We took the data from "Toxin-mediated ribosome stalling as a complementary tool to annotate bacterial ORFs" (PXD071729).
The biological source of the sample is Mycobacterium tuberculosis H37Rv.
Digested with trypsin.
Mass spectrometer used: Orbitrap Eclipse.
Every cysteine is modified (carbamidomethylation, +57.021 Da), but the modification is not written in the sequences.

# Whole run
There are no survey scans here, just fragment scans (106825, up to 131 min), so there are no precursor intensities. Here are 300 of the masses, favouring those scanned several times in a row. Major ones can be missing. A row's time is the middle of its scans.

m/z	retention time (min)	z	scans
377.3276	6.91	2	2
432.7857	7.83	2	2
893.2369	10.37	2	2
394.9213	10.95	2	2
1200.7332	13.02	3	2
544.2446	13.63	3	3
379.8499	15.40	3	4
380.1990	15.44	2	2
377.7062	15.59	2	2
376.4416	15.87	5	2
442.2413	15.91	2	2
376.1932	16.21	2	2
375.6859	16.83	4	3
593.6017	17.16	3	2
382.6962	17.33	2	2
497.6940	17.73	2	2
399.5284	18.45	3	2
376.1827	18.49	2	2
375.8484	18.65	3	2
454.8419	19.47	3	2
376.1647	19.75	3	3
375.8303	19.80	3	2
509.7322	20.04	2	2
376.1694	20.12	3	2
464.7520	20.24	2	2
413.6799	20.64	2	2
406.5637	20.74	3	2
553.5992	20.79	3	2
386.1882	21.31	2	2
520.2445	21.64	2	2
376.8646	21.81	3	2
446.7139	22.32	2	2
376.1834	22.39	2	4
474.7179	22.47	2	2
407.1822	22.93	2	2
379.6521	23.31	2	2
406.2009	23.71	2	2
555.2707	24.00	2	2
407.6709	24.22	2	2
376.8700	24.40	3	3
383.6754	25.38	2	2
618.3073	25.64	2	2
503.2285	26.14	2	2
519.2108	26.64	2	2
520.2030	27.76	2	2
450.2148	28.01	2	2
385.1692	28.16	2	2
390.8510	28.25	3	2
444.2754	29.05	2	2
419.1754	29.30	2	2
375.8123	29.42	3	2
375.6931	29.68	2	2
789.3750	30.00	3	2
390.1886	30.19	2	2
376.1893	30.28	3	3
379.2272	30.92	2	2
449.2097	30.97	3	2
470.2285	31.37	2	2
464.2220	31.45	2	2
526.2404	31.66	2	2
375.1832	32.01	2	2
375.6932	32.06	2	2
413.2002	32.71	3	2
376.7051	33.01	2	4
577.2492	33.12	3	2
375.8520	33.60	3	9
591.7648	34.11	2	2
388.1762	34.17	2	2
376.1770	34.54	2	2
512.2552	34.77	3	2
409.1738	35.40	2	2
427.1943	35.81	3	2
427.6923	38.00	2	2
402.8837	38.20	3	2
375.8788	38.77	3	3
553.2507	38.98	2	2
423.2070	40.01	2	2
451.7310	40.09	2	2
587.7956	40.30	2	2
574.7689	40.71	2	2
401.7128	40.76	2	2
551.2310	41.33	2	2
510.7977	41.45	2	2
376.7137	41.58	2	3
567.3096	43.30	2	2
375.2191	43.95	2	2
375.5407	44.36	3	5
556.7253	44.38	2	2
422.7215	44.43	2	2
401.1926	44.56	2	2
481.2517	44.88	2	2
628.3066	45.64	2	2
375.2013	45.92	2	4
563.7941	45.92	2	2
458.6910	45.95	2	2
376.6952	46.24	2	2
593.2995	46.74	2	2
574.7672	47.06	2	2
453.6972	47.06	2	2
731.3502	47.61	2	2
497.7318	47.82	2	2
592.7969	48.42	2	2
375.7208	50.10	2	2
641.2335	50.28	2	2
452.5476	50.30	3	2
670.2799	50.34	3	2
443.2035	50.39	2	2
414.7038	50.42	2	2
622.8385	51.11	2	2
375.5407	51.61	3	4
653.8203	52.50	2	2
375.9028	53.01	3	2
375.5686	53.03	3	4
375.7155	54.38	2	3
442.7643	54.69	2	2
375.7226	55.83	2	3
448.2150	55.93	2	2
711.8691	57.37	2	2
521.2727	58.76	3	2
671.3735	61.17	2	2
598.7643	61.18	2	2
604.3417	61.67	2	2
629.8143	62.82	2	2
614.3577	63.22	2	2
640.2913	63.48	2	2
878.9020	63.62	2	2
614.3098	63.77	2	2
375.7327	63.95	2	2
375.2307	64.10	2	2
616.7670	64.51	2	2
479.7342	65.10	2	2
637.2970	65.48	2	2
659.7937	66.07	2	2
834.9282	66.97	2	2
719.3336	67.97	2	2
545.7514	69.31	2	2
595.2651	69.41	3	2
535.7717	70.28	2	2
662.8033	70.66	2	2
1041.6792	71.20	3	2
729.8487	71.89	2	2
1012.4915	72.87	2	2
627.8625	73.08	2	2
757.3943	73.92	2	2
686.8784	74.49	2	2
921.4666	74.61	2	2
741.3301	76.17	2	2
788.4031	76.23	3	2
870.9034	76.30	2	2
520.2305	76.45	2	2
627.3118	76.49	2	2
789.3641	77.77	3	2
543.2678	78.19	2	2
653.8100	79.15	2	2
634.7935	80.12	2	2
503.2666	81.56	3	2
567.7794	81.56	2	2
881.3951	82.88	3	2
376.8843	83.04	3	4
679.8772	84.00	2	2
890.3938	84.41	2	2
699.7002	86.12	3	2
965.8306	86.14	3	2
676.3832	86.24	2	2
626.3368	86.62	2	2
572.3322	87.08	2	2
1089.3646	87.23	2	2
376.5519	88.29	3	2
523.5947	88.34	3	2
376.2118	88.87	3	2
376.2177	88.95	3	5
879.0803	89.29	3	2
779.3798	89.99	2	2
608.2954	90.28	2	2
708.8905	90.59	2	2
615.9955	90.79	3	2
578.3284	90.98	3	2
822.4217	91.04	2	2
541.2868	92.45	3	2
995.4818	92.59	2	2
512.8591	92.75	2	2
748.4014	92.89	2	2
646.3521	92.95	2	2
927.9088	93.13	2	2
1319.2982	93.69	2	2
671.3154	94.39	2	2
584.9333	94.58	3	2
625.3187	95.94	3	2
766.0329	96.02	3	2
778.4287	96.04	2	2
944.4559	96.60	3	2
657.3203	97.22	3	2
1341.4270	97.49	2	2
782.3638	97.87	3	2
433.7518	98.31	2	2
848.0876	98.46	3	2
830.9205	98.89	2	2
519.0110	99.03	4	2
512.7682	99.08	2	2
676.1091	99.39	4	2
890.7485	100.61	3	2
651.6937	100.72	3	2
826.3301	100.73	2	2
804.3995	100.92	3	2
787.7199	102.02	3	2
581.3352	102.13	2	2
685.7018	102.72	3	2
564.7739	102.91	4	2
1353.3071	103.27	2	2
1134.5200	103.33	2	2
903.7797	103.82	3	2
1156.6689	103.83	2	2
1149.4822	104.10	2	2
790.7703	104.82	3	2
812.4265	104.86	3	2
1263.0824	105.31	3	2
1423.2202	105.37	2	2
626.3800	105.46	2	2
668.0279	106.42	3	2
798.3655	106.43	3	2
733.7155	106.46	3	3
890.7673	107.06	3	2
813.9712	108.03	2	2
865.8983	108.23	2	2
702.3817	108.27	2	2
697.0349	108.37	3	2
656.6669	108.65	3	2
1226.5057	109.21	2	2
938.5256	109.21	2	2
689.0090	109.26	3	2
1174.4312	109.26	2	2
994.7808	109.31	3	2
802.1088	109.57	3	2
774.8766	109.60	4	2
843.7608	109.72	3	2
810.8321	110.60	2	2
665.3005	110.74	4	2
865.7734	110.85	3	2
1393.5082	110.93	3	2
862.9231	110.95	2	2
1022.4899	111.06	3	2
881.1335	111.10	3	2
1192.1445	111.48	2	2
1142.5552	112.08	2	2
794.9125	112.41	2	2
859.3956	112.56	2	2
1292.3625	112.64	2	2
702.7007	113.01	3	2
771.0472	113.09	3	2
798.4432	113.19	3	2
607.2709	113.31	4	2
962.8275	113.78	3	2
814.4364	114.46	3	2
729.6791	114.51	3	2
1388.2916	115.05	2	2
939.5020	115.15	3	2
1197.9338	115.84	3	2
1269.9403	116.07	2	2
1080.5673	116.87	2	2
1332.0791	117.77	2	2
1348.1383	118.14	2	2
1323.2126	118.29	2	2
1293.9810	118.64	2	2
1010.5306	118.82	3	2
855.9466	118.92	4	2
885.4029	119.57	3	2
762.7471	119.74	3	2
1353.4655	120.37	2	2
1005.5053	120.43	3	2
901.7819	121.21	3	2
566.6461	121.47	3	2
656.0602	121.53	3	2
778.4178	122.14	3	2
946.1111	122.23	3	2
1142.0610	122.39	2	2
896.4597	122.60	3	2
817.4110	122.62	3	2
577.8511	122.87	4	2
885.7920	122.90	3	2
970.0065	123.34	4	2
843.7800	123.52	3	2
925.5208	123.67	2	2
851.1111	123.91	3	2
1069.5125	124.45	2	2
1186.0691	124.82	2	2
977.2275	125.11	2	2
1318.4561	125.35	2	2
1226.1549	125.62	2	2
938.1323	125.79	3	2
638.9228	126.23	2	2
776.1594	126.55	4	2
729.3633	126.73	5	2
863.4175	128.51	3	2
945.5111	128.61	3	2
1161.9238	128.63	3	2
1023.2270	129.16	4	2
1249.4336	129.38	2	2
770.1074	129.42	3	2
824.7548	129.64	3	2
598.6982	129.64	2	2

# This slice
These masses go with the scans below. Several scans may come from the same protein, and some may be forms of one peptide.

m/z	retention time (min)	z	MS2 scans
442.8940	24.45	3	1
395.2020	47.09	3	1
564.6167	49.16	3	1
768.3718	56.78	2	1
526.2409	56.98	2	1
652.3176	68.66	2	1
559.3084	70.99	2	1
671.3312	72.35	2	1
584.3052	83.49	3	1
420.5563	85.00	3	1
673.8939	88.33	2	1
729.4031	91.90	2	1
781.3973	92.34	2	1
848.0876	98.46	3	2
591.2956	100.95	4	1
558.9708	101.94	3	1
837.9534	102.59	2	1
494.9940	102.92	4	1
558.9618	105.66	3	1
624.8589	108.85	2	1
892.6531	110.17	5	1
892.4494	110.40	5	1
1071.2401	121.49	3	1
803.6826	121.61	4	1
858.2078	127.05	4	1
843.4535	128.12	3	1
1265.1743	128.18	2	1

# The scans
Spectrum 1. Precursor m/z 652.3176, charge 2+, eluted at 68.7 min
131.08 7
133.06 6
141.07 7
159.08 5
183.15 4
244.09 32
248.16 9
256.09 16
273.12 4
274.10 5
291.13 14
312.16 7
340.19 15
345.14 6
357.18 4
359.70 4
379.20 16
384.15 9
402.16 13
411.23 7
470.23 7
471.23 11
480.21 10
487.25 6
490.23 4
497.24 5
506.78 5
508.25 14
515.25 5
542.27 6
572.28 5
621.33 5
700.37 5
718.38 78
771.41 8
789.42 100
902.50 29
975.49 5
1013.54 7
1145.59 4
Labelled peaks: 515.25 (y9-NH3^2+) | 975.49 (y8)
Proposed peptide: AEGAPDDALW[Trp->Kynurenin]VR
Certainty: doubtful
From: Long-chain-fatty-acid--AMP ligase FadD32 (fadD32, O53580), if the peptide is right

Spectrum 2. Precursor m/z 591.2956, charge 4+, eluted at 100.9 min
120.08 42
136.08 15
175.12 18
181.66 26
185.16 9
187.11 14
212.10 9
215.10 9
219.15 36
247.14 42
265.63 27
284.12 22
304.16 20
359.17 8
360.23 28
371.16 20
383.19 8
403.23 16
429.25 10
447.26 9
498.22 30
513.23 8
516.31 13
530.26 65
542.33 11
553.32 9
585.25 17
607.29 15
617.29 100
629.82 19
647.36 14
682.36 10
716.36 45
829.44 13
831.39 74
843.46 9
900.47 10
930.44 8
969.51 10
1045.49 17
Labelled peaks: 120.08 (immonium F) | 175.12 (y1) | 553.32 (y5) | 629.82 (y11^2+) | 682.36 (y6) | 829.44 (y7) | 900.47 (y8)
Proposed peptide: KPGETGGTFSAAPNFAFEHAAVR
Certainty: fairly confident
From: Long-chain-fatty-acid--AMP ligase FadD32 (fadD32, O53580)
Likely co-fragmented peptide: VFLLSPADVDVSPEER [z=3] - 247.14 (b2) | 304.16 (y2) | 360.23 (b3) | 530.26 (y4) | 617.29 (y5) | 716.36 (y6) | 831.39 (y7) | 843.46 (b8) | 1045.49 (y9)

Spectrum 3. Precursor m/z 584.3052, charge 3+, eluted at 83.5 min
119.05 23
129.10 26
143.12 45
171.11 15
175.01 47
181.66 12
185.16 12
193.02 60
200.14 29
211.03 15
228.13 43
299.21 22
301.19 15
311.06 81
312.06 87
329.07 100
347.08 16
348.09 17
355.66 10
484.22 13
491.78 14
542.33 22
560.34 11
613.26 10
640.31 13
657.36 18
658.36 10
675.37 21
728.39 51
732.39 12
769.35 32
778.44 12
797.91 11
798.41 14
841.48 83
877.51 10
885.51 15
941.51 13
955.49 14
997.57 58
Labelled peaks: 129.10 (a2) | 491.78 (y9^2+) | 542.33 (y5-H2O) | 560.34 (y5) | 640.31 (b6) | 657.36 (y6-H2O) | 658.36 (y6-NH3) | 675.37 (y6) | 769.35 (b7) | 797.91 (y14^2+) | 798.41 (y14^2+ isotope) | 885.51 (y8)
Proposed peptide: GVPRDDEPPLDLSNVK
Certainty: fairly confident
From: Long-chain-fatty-acid--AMP ligase FadD32 (fadD32, O53580)
Likely co-fragmented peptide: AVGVLADLQGPK [z=2] - 171.11 (b2) | 228.13 (b3) | 301.19 (y3) | 728.39 (y7) | 841.48 (y8) | 997.57 (y10)

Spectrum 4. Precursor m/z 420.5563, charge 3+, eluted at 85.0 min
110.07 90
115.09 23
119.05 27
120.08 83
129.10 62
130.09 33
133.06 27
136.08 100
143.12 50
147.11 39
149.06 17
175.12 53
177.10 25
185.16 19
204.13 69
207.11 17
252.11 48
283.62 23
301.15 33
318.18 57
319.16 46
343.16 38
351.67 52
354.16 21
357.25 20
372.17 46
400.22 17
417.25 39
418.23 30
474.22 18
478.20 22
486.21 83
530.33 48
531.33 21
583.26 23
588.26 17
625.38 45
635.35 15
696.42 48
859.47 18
Labelled peaks: 110.07 (immonium H) | 120.08 (immonium F) | 129.10 (y1-H2O) | 130.09 (y1-NH3) | 136.08 (immonium Y) | 147.11 (y1) | 204.13 (y2) | 207.11 (a2) | 252.11 (HN internal) | 283.62 (b5-NH3^2+) | 301.15 (y3-NH3) | 318.18 (y3) | 354.16 (b3-H2O) | 372.17 (b3) | 400.22 (y4-NH3) | 417.25 (y4) | 486.21 (b4) | 530.33 (y5) | 583.26 (b5)
Proposed peptide: AYHNPFIVNGK
Certainty: confident
From: Long-chain-fatty-acid--AMP ligase FadD32 (fadD32, O53580)

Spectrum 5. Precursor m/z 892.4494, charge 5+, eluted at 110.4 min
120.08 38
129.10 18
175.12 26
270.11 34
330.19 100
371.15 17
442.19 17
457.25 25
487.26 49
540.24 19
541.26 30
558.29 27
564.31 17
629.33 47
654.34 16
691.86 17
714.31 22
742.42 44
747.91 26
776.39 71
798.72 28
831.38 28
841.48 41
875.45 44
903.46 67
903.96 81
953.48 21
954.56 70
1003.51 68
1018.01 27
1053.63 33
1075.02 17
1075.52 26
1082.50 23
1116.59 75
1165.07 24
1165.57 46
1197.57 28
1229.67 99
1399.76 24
Labelled peaks: 120.08 (immonium F) | 175.12 (y1) | 875.45 (b8) | 903.46 (y15^2+) | 903.96 (y15^2+ isotope) | 1075.02 (y18^2+) | 1075.52 (y18^2+ isotope) | 1116.59 (b11)
Proposed peptide: QTAVKPSYGLAEATLFVSTTPM[Oxidation]DEVPTVIHVDRDELNNQR
Certainty: tentative
From: Long-chain-fatty-acid--AMP ligase FadD32 (fadD32, O53580), if the peptide is right

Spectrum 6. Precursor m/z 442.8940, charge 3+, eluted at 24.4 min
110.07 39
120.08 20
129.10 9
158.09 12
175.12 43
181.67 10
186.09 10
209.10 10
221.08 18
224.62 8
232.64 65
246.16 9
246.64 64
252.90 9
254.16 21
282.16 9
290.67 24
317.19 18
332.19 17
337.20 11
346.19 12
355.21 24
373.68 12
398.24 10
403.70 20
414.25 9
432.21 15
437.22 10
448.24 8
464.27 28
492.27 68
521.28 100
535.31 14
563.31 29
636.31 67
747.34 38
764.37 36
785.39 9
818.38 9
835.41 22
Labelled peaks: 110.07 (immonium H) | 120.08 (immonium F) | 158.09 (y1-NH3) | 175.12 (y1) | 209.10 (HA internal) | 246.16 (y2) | 246.64 (b4^2+) | 254.16 (b2) | 282.16 (b5^2+) | 317.19 (y3) | 337.20 (b3-H2O) | 346.19 (b6^2+) | 355.21 (b3) | 373.68 (y7-H2O^2+) | 403.70 (b7^2+) | 432.21 (b8^2+) | 437.22 (prec-NH3^3+) | 464.27 (a4) | 492.27 (b4) | 521.28 (y5) | 535.31 (a5) | 563.31 (b5) | 636.31 (y6) | 747.34 (y7-NH3) | 764.37 (y7) | 818.38 (y8-NH3) | 835.41 (y8)
Proposed peptide: RPTHAQDGFAAR
Certainty: confident
From: RNA helicase (rhlE, O05855)

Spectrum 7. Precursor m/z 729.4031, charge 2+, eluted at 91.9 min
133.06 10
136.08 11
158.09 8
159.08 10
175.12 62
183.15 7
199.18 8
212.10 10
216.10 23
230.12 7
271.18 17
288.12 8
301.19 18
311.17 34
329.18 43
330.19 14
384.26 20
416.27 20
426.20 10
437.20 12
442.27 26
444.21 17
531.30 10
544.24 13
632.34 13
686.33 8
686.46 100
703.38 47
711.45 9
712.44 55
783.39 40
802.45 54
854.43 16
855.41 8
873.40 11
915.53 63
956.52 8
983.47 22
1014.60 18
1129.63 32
Labelled peaks: 158.09 (y1-NH3) | 159.08 (b2) | 175.12 (y1) | 216.10 (b3) | 288.12 (ATD internal) | 301.19 (a4) | 311.17 (b4-H2O) | 329.18 (b4) | 416.27 (y4) | 426.20 (b5-H2O) | 444.21 (b5) | 531.30 (y5) | 632.34 (y6) | 703.38 (y7) | 802.45 (y8) | 915.53 (y9) | 1014.60 (y10) | 1129.63 (y11)
Proposed peptide: TGGIDVLVATDVAAR
Certainty: confident
From: RNA helicase (rhlE, O05855)
Likely co-fragmented peptide: ESHPHDVAMTVEAPNYYAR [z=3] - 686.33 (y5) | 783.39 (y6) | 854.43 (y7) | 873.40 (b8) | 983.47 (y8)

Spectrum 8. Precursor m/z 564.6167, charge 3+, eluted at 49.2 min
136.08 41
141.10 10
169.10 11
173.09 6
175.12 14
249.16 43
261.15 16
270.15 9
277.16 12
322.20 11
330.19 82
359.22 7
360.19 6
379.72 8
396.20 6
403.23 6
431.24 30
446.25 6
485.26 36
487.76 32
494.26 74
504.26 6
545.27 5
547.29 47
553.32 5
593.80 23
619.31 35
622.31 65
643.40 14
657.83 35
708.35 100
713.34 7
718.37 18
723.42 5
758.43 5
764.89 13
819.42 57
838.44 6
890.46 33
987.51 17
Labelled peaks: 136.08 (immonium Y) | 173.09 (TA internal) | 175.12 (y1) | 249.16 (a2) | 277.16 (b2) | 322.20 (y6^2+) | 360.19 (b3-H2O) | 379.72 (y7^2+) | 487.76 (y9^2+) | 545.27 (y10^2+) | 593.80 (y11^2+) | 622.31 (y12^2+) | 643.40 (y6) | 657.83 (y13^2+) | 708.35 (y14^2+) | 758.43 (y7) | 764.89 (y15^2+)
Proposed peptide: YLTAGPDTDDAAAVRR
Certainty: confident
From: RNA helicase (rhlE, O05855)
Likely co-fragmented peptide: AAPATVSELDR [z=2] - 403.23 (y3) | 619.31 (y5) | 718.37 (y6) | 819.42 (y7) | 890.46 (y8) | 987.51 (y9)

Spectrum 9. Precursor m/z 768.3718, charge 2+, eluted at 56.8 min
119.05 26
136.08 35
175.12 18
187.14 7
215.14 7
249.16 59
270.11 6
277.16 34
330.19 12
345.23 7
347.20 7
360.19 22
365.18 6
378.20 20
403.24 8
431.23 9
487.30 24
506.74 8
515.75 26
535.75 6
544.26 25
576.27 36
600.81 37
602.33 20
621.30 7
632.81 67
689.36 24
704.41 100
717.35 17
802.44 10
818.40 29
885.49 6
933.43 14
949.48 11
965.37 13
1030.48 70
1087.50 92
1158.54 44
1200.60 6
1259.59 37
Against scan 8, this peptide measures about 156.10 Da lighter. Shared peaks include scan 8's b2 and y1. Moved by the same mass, divided by the ion's charge: that scan's y6 to 487.30 (y5 here), y7 to 602.33 (y6 here), y11^2+ to 515.75 (y10^2+ here), y12^2+ to 544.26 (y11^2+ here).
Labelled peaks: 136.08 (immonium Y) | 175.12 (y1) | 187.14 (LT-CO internal) | 215.14 (LT internal) | 249.16 (a2) | 270.11 (GPD internal) | 277.16 (b2) | 345.23 (y3) | 360.19 (b3-H2O) | 378.20 (b3) | 431.23 (b4-H2O) | 487.30 (y5) | 506.74 (y10-H2O^2+) | 515.75 (y10^2+) | 544.26 (y11^2+) | 602.33 (y6) | 621.30 (y13-H2O^2+) | 717.35 (y7) | 818.40 (y8) | 933.43 (y9) | 1030.48 (y10) | 1087.50 (y11) | 1158.54 (y12) | 1259.59 (y13)
Proposed peptide: YLTAGPDTDDAAAVR
Certainty: confident
From: RNA helicase (rhlE, O05855)
Likely co-fragmented peptide: SGEPAM[Oxidation]M[Oxidation]LIGGDATR [z=2] - 347.20 (y3) | 576.27 (y6) | 689.36 (y7) | 802.44 (y8) | 949.48 (y9)

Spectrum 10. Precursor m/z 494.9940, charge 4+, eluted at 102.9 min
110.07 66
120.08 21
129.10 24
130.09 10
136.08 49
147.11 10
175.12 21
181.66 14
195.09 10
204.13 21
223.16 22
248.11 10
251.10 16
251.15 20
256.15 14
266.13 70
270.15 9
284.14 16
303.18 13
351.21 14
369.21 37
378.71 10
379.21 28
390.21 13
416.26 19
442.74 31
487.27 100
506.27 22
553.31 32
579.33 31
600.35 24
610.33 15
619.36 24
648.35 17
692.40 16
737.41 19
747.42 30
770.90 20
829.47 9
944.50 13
Labelled peaks: 110.07 (immonium H) | 120.08 (immonium F) | 136.08 (immonium Y) | 175.12 (y1) | 303.18 (y3) | 416.26 (y4) | 579.33 (y5) | 610.33 (y10^2+) | 770.90 (y13^2+) | 829.47 (y7) | 944.50 (y8)
Proposed peptide: TGDYGTYFKDHLYIAGR
Certainty: confident
From: Long-chain-fatty-acid--AMP ligase FadD32 (fadD32, O53580)
Likely co-fragmented peptide: AGHIPTAVHIPWGK [z=3] - 147.11 (y1) | 204.13 (y2) | 266.13 (b3) | 379.21 (b4) | 390.21 (y3) | 487.27 (y4) | 600.35 (y5) | 648.35 (b7) | 737.41 (y6) | 747.42 (b8)

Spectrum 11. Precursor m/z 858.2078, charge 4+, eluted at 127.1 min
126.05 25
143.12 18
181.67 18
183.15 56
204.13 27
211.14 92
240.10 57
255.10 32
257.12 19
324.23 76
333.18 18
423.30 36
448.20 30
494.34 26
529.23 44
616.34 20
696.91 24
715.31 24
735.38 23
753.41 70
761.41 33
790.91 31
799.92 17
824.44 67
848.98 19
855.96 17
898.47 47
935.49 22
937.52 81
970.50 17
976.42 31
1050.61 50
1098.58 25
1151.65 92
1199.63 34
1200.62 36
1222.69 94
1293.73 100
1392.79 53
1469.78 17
Labelled peaks: none made
Proposed peptide: unassigned

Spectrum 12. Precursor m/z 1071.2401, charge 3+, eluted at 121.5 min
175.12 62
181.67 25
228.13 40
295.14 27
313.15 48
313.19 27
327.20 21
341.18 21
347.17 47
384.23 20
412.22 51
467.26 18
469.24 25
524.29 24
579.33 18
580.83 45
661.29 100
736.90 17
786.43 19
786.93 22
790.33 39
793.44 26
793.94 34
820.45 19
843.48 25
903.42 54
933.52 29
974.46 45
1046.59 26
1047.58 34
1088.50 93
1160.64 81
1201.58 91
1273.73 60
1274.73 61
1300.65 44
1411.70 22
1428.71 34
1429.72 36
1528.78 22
Labelled peaks: 175.12 (y1) | 228.13 (VQ internal) | 295.14 (PTN-H2O internal) | 313.15 (PTN internal) | 313.19 (NVV internal) | 327.20 (VVQ internal) | 341.18 (PSGV internal) | 347.17 (y3) | 412.22 (PTNV internal) | 467.26 (b9^2+) | 469.24 (PSGVQ internal) | 580.83 (b11^2+) | 661.29 (y6) | 790.33 (y7) | 793.44 (b15^2+) | 793.94 (b15^2+ isotope) | 903.42 (y8) | 933.52 (b9) | 974.46 (y9) | 1046.59 (b10) | 1088.50 (y10) | 1160.64 (b11) | 1201.58 (y11) | 1273.73 (b12) | 1274.73 (b12 isotope) | 1300.65 (y12) | 1428.71 (y13) | 1429.72 (y13 isotope)
Proposed peptide: IPSGVQITHLNLPTNVVQVLNALEGQEGDR
Certainty: confident
From: Long-chain-fatty-acid--AMP ligase FadD32 (fadD32, O53580)

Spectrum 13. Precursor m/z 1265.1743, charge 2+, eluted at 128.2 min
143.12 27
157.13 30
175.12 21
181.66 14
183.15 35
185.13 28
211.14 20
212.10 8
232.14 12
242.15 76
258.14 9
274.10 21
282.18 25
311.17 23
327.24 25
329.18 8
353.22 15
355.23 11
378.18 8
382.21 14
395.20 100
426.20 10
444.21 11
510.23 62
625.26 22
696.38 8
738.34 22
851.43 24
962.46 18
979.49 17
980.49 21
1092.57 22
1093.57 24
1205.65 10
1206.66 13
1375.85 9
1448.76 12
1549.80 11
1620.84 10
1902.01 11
Labelled peaks: 157.13 (a2) | 175.12 (y1) | 183.15 (PI-CO internal) | 185.13 (b2) | 211.14 (PI internal) | 232.14 (y2) | 242.15 (b3) | 258.14 (GIS internal) | 274.10 (SAD internal) | 282.18 (PIA internal) | 327.24 (a4) | 329.18 (GISA internal) | 353.22 (PIAA internal) | 355.23 (b4) | 378.18 (y3-NH3) | 395.20 (y3) | 510.23 (y4) | 625.26 (y5) | 738.34 (y6) | 851.43 (y7) | 962.46 (y8-NH3) | 979.49 (y8) | 980.49 (y8 isotope) | 1092.57 (y9) | 1093.57 (y9 isotope) | 1205.65 (y10) | 1206.66 (y10 isotope) | 1549.80 (y13) | 1620.84 (y14) | 1902.01 (y17)
Proposed peptide: ALGISADPIAATN[Deamidated]QLIQLLDDYGR
Certainty: tentative
Other contenders: ALGISADPIAATNQLIQLLDDYGR via the M+1 peak - doubtful; ALGISADPIAATNQ[Deamidated]LIQLLDDYGR - doubtful
From: Conserved protein (Rv3218, O05848)

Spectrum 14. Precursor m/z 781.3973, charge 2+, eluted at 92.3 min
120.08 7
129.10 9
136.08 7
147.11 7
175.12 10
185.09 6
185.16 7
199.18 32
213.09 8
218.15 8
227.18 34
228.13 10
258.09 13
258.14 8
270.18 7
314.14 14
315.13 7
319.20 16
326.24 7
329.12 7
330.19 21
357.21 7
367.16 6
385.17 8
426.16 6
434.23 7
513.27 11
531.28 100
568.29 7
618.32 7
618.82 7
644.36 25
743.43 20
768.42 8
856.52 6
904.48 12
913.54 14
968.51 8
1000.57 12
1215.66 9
Labelled peaks: 129.10 (y1-H2O) | 147.11 (y1) | 218.15 (y2) | 315.13 (b3)
Proposed peptide: AENARM[Oxidation]VVNIDNAK via the M+1 peak
Certainty: doubtful

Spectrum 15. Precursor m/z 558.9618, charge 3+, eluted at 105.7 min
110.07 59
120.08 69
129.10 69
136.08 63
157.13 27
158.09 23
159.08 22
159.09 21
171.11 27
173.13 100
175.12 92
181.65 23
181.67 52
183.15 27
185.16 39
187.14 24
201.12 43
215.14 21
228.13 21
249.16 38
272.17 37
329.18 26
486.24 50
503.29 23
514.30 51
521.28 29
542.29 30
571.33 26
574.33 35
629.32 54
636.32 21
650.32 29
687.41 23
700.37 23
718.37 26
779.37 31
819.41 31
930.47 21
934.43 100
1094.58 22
Labelled peaks: 158.09 (y1-NH3) | 159.08 (b2) | 159.09 (immonium W) | 175.12 (y1) | 228.13 (GVA internal) | 272.17 (y2) | 329.18 (b4) | 514.30 (y4) | 629.32 (y5) | 700.37 (y12-H2O^2+) | 819.41 (y6) | 934.43 (y7)
Proposed peptide: TGVAVTLVDW[Trp->Kynurenin]DELPR
Certainty: fairly confident
From: RNA helicase (rhlE, O05855)

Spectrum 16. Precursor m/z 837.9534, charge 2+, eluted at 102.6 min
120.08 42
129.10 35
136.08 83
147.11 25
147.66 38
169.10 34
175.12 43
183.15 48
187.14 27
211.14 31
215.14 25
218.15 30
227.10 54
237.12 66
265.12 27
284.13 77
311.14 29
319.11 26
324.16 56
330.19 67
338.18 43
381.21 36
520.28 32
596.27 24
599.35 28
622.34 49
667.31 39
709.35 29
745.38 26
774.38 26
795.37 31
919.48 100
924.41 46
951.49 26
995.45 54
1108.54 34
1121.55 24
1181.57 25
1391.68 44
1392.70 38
Labelled peaks: 120.08 (immonium F) | 175.12 (y1) | 622.34 (y6) | 919.48 (y9) | 1181.57 (y11)
Proposed peptide: IAVPLFDPAEPGHVGR
Certainty: fairly confident
From: Long-chain-fatty-acid--AMP ligase FadD32 (fadD32, O53580)

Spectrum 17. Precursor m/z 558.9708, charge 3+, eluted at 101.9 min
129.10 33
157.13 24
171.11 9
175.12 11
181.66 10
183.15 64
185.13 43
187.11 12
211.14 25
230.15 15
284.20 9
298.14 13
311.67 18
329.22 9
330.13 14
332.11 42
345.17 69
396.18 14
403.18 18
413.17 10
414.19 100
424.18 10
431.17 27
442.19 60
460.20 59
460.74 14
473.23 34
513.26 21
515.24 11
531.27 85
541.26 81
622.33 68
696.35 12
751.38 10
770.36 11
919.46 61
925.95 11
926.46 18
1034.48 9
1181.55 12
The same neutral mass as scan 16, at another charge. The peaks in common include scan 16's y1, y6, y9 and y11.
Labelled peaks: 157.13 (a2) | 175.12 (y1) | 185.13 (b2) | 284.20 (b3) | 298.14 (PAE internal) | 311.67 (y6^2+) | 473.23 (PLFD internal) | 622.33 (y6) | 696.35 (y13^2+) | 751.38 (y7) | 919.46 (y9) | 1034.48 (y10) | 1181.55 (y11)
Proposed peptide: IAVPLFDPAEPGHVGR
Certainty: confident
From: Long-chain-fatty-acid--AMP ligase FadD32 (fadD32, O53580)

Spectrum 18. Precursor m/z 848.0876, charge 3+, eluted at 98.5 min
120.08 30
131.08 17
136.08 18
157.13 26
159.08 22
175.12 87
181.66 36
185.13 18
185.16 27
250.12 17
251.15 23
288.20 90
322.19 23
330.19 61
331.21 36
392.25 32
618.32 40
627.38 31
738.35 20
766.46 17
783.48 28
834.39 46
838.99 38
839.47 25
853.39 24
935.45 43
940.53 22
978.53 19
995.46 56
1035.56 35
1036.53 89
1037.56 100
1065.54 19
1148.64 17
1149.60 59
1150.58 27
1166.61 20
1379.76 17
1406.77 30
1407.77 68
Labelled peaks: 175.12 (y1) | 251.15 (b2) | 322.19 (b3) | 331.21 (y3) | 618.32 (y6) | 834.39 (y8) | 935.45 (y9) | 995.46 (b9)
Proposed peptide: LHAVLDDCAPSTILTTTDSAEGVR
Certainty: fairly confident
From: Long-chain-fatty-acid--AMP ligase FadD32 (fadD32, O53580)

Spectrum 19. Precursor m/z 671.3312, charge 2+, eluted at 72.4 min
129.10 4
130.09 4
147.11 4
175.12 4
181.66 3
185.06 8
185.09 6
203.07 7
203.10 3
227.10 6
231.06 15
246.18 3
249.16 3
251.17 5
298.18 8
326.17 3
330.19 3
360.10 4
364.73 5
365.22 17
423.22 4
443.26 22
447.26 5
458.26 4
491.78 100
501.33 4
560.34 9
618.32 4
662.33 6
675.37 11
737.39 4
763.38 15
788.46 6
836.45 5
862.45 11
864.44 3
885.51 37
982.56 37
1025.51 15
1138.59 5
Against scan 3, this peptide measures about 409.25 Da lighter. Recurring here: that scan's y5, y6, y8 and y9^2+. Shifted by that mass: scan 3's b6 to 231.06 (b2 here), b7 to 360.10 (b3 here).
Labelled peaks: 129.10 (y1-H2O) | 130.09 (y1-NH3) | 147.11 (y1) | 203.07 (a2) | 227.10 (EP internal) | 231.06 (b2) | 246.18 (y2) | 326.17 (PLD internal) | 360.10 (b3) | 423.22 (PPLD internal) | 443.26 (y8^2+) | 447.26 (y4) | 491.78 (y9^2+) | 560.34 (y5) | 662.33 (prec-H2O^2+) | 675.37 (y6) | 788.46 (y7) | 885.51 (y8) | 982.56 (y9)
Proposed peptide: DDEPPLDLSNVK
Certainty: confident
From: Long-chain-fatty-acid--AMP ligase FadD32 (fadD32, O53580)
Likely co-fragmented peptide: TTLYVTCEVVR [z=2] - 175.12 (y1) | 203.10 (b2) | 763.38 (y6) | 862.45 (y7) | 1025.51 (y8) | 1138.59 (y9)

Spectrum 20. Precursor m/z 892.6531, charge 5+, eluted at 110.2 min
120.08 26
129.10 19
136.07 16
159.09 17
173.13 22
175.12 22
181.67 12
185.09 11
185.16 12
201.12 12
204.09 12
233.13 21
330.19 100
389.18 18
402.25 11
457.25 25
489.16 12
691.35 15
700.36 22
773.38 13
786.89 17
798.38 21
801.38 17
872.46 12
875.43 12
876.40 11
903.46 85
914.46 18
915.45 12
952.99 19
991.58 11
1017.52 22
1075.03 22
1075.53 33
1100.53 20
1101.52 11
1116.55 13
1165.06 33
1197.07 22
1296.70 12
Labelled peaks: 120.08 (immonium F) | 136.07 (immonium Y) | 175.12 (y1) | 489.16 (PM[Oxidation]DE internal) | 700.36 (b14-H2O^2+) | 773.38 (y6) | 798.38 (y20^3+) | 903.46 (y15^2+) | 914.46 (b9-H2O) | 915.45 (b9-NH3) | 952.99 (y16^2+) | 1017.52 (y17^2+) | 1075.03 (y18^2+) | 1075.53 (y18^2+ isotope) | 1165.06 (y20-CH4SO^2+) | 1197.07 (y20^2+)
Proposed peptide: QTAVKPSYGLAEATLFVSTTPM[Oxidation]DEVPTVIHVDRDELNNQR via the M+1 peak
Certainty: tentative
From: Long-chain-fatty-acid--AMP ligase FadD32 (fadD32, O53580), if the peptide is right

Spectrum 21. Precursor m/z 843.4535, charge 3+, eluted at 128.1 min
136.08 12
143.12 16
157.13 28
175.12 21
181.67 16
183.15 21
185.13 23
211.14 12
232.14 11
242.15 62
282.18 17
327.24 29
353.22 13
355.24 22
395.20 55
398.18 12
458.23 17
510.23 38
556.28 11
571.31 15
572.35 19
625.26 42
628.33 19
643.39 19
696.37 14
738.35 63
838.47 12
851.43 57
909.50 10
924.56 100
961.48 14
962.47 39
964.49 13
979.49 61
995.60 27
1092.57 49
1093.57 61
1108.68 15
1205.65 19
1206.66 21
Labelled peaks: 136.08 (immonium Y) | 157.13 (a2) | 175.12 (y1) | 183.15 (PI-CO internal) | 185.13 (b2) | 211.14 (PI internal) | 232.14 (y2) | 242.15 (b3) | 282.18 (PIA internal) | 327.24 (a4) | 353.22 (PIAA internal) | 355.24 (b4) | 395.20 (y3) | 510.23 (y4) | 625.26 (y5) | 628.33 (b7) | 738.35 (y6) | 838.47 (b9) | 851.43 (y7) | 909.50 (b10) | 961.48 (y8-H2O) | 979.49 (y8) | 1092.57 (y9) | 1093.57 (y9 isotope) | 1205.65 (y10) | 1206.66 (y10 isotope)
Proposed peptide: ALGISADPIAATNQLIQLLDDYGR
Certainty: confident
From: Conserved protein (Rv3218, O05848)
Likely co-fragmented peptide: IDTQLPNWWGPILAPALAGVGALR [z=3] - 458.23 (b4) | 571.31 (b5) | 572.35 (y6) | 643.39 (y7) | 924.56 (y10) | 995.60 (y11) | 1108.68 (y12)

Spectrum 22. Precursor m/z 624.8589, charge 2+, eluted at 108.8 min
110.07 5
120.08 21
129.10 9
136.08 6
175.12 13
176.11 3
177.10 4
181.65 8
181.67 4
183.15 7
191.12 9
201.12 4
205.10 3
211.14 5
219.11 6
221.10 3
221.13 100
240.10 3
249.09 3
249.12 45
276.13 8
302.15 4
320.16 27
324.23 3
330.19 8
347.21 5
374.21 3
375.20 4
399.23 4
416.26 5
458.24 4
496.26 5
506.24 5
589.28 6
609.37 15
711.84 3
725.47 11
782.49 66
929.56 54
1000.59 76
Labelled peaks: 120.08 (immonium F) | 175.12 (y1) | 177.10 (FG-CO internal) | 183.15 (PL-CO internal) | 191.12 (FA-CO internal) | 205.10 (FG internal) | 211.14 (PL internal) | 219.11 (FA internal) | 221.13 (a2) | 249.12 (b2) | 276.13 (AFG internal) | 302.15 (b3-H2O) | 320.16 (b3) | 324.23 (PLL internal) | 375.20 (AFGV internal) | 399.23 (y3-NH3) | 416.26 (y3) | 506.24 (b5-H2O) | 609.37 (y5-NH3) | 725.47 (y6) | 782.49 (y7) | 929.56 (y8) | 1000.59 (y9)
Proposed peptide: TFAFGVPLLQR
Certainty: confident
From: RNA helicase (rhlE, O05855)

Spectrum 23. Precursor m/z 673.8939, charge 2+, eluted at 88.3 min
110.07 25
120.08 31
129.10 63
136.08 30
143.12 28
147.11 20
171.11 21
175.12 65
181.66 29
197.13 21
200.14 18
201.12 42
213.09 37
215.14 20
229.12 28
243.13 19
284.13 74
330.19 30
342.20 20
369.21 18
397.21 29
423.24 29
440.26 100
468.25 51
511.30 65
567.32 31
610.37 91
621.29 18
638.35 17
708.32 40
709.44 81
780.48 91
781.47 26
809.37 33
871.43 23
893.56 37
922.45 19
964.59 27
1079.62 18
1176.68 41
Labelled peaks: 143.12 (a2) | 171.11 (b2) | 175.12 (y1) | 197.13 (VP internal) | 213.09 (PD internal) | 284.13 (PDA internal) | 397.21 (PDAL internal) | 423.24 (y4-NH3) | 440.26 (y4) | 468.25 (PDALA internal) | 511.30 (y5) | 567.32 (b6) | 610.37 (y6) | 638.35 (b7) | 709.44 (y7) | 780.48 (y8) | 893.56 (y9) | 964.59 (y10) | 1079.62 (y11) | 1176.68 (y12)
Proposed peptide: AVPDALAVVAPPAR
Certainty: confident
From: Conserved protein (Rv3218, O05848)
Likely co-fragmented peptide: IAWKGDEAVELTSSTEER [z=3] - 621.29 (y5) | 708.32 (y6) | 809.37 (y7) | 871.43 (b8) | 922.45 (y8)

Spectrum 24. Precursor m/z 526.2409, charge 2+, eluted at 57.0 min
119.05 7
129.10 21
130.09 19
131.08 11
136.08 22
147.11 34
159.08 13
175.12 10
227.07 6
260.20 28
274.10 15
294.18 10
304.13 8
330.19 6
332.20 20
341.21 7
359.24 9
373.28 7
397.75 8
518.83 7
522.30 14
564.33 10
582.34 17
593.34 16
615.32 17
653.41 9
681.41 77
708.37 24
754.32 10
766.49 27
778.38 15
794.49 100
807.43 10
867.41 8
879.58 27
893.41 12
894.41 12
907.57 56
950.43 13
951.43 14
Labelled peaks: 129.10 (y1-H2O) | 130.09 (y1-NH3) | 131.08 (a2) | 136.08 (immonium Y) | 147.11 (y1) | 159.08 (b2) | 274.10 (b3) | 294.18 (y2) | 615.32 (y5) | 778.38 (y6) | 893.41 (y7) | 894.41 (y7 isotope) | 950.43 (y8) | 951.43 (y8 isotope)
Proposed peptide: TGDYGTYFK
Certainty: confident
From: Long-chain-fatty-acid--AMP ligase FadD32 (fadD32, O53580)
Likely co-fragmented peptide: EDVDAYALR [z=2] - 175.12 (y1) | 359.24 (y3) | 522.30 (y4) | 593.34 (y5) | 708.37 (y6) | 807.43 (y7)

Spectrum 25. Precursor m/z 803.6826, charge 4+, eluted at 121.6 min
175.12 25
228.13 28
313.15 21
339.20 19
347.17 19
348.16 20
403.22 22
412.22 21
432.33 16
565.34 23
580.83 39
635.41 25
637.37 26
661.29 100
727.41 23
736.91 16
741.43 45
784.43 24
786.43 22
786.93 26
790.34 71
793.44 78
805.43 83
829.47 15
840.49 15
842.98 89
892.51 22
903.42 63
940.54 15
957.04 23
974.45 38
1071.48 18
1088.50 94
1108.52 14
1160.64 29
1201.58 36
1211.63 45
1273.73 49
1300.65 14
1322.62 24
The same neutral mass as scan 12, at another charge and at about the same time. Recurring here: that scan's y3, y6, y7, y8, y9, y10, y11 and y12.
Labelled peaks: 175.12 (y1) | 228.13 (VQ internal) | 313.15 (PTN internal) | 347.17 (y3) | 412.22 (PTNV internal) | 580.83 (b11^2+) | 637.37 (b12^2+) | 661.29 (y6) | 727.41 (b14-H2O^2+) | 784.43 (b15-H2O^2+) | 790.34 (y7) | 793.44 (b15^2+) | 842.98 (b16^2+) | 892.51 (b17^2+) | 903.42 (y8) | 974.45 (y9) | 1071.48 (y10-NH3) | 1088.50 (y10) | 1160.64 (b11) | 1201.58 (y11) | 1273.73 (b12) | 1300.65 (y12)
Proposed peptide: IPSGVQITHLNLPTNVVQVLNALEGQEGDR
Certainty: fairly confident
From: Long-chain-fatty-acid--AMP ligase FadD32 (fadD32, O53580)

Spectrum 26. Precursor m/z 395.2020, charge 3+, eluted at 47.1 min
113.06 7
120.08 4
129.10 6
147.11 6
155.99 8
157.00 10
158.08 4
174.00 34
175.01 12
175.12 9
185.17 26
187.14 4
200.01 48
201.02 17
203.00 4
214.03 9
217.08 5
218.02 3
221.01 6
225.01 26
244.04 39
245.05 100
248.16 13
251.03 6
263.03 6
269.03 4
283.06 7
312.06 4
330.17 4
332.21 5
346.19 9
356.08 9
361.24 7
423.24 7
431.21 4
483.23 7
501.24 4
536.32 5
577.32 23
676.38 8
Labelled peaks: 120.08 (immonium F) | 175.12 (y1) | 423.24 (y3) | 483.23 (b5-H2O) | 501.24 (b5) | 536.32 (y4)
Proposed peptide: DRGATM[Oxidation]IFTR
Certainty: fairly confident
From: RNA helicase (rhlE, O05855)

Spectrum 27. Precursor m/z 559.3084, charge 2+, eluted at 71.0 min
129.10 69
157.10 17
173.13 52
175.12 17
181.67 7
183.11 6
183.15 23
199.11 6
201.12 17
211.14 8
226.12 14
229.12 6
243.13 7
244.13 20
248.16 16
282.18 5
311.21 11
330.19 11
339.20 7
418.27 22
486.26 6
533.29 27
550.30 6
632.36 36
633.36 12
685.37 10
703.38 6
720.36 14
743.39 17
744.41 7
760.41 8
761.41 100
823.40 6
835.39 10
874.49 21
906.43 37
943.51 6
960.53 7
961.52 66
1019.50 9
Labelled peaks: 175.12 (y1) | 226.12 (b2-H2O) | 244.13 (b2) | 486.26 (b5) | 533.29 (y4) | 550.30 (prec-H2O^2+) | 632.36 (y5) | 874.49 (y8) | 943.51 (b9)
Proposed peptide: DKGGKVTAWR
Certainty: tentative
From: Conserved protein (Rv3218, O05848), if the peptide is right

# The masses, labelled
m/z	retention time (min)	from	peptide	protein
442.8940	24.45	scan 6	RPTHAQDGFAAR	rhlE
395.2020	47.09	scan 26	DRGATM[Oxidation]IFTR	rhlE
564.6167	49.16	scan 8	YLTAGPDTDDAAAVRR	rhlE
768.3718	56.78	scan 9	YLTAGPDTDDAAAVR	rhlE
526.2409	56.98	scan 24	TGDYGTYFK	fadD32
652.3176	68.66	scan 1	AEGAPDDALW[Trp->Kynurenin]VR (only a guess)	fadD32, if the peptide is right
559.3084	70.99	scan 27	DKGGKVTAWR (only a guess)	Conserved protein (O05848), if the peptide is right
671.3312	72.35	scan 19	DDEPPLDLSNVK	fadD32
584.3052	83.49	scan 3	GVPRDDEPPLDLSNVK	fadD32
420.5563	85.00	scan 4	AYHNPFIVNGK	fadD32
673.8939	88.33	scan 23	AVPDALAVVAPPAR	Conserved protein (O05848)
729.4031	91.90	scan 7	TGGIDVLVATDVAAR	rhlE
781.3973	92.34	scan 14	AENARM[Oxidation]VVNIDNAK via the M+1 peak (only a guess)	-
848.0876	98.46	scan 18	LHAVLDDCAPSTILTTTDSAEGVR	fadD32
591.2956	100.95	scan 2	KPGETGGTFSAAPNFAFEHAAVR	fadD32
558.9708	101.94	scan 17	IAVPLFDPAEPGHVGR	fadD32
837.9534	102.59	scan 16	IAVPLFDPAEPGHVGR	fadD32
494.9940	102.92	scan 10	TGDYGTYFKDHLYIAGR	fadD32
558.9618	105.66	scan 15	TGVAVTLVDW[Trp->Kynurenin]DELPR	rhlE
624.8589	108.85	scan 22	TFAFGVPLLQR	rhlE
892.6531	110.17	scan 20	QTAVKPSYGLAEATLFVSTTPM[Oxidation]DEVPTVIHVDRDELNNQR via the M+1 peak (uncertain)	fadD32, if the peptide is right
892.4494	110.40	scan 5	QTAVKPSYGLAEATLFVSTTPM[Oxidation]DEVPTVIHVDRDELNNQR (uncertain)	fadD32, if the peptide is right
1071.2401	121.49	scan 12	IPSGVQITHLNLPTNVVQVLNALEGQEGDR	fadD32
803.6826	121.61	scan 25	IPSGVQITHLNLPTNVVQVLNALEGQEGDR	fadD32
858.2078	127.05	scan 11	unassigned	-
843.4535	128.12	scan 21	ALGISADPIAATNQLIQLLDDYGR	Conserved protein (O05848)
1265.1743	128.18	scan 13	ALGISADPIAATN[Deamidated]QLIQLLDDYGR (uncertain)	Conserved protein (O05848)

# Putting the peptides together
- Scans 2, 3, 4, 10, 12, 16, 17, 18, 19, 24 and 25: 9 peptides of Long-chain-fatty-acid--AMP ligase FadD32 (fadD32, O53580). These scans cover residues 10-20, 111-150, 200-229, 277-315 and 474-490 of its 637 residues. Scans 1, 5 and 20 may belong here too.
- Scans 6, 7, 8, 9, 15, 22 and 26: 7 peptides of RNA helicase (rhlE, O05855). These scans cover residues 61-71, 110-125, 269-278, 318-332, 367-381 and 514-525 of its 527 residues.
- Scans 13, 21 and 23: 2 peptides of Conserved protein (Rv3218, O05848). These scans cover residues 103-126 and 305-318 of its 321 residues. Scan 27 may belong here too.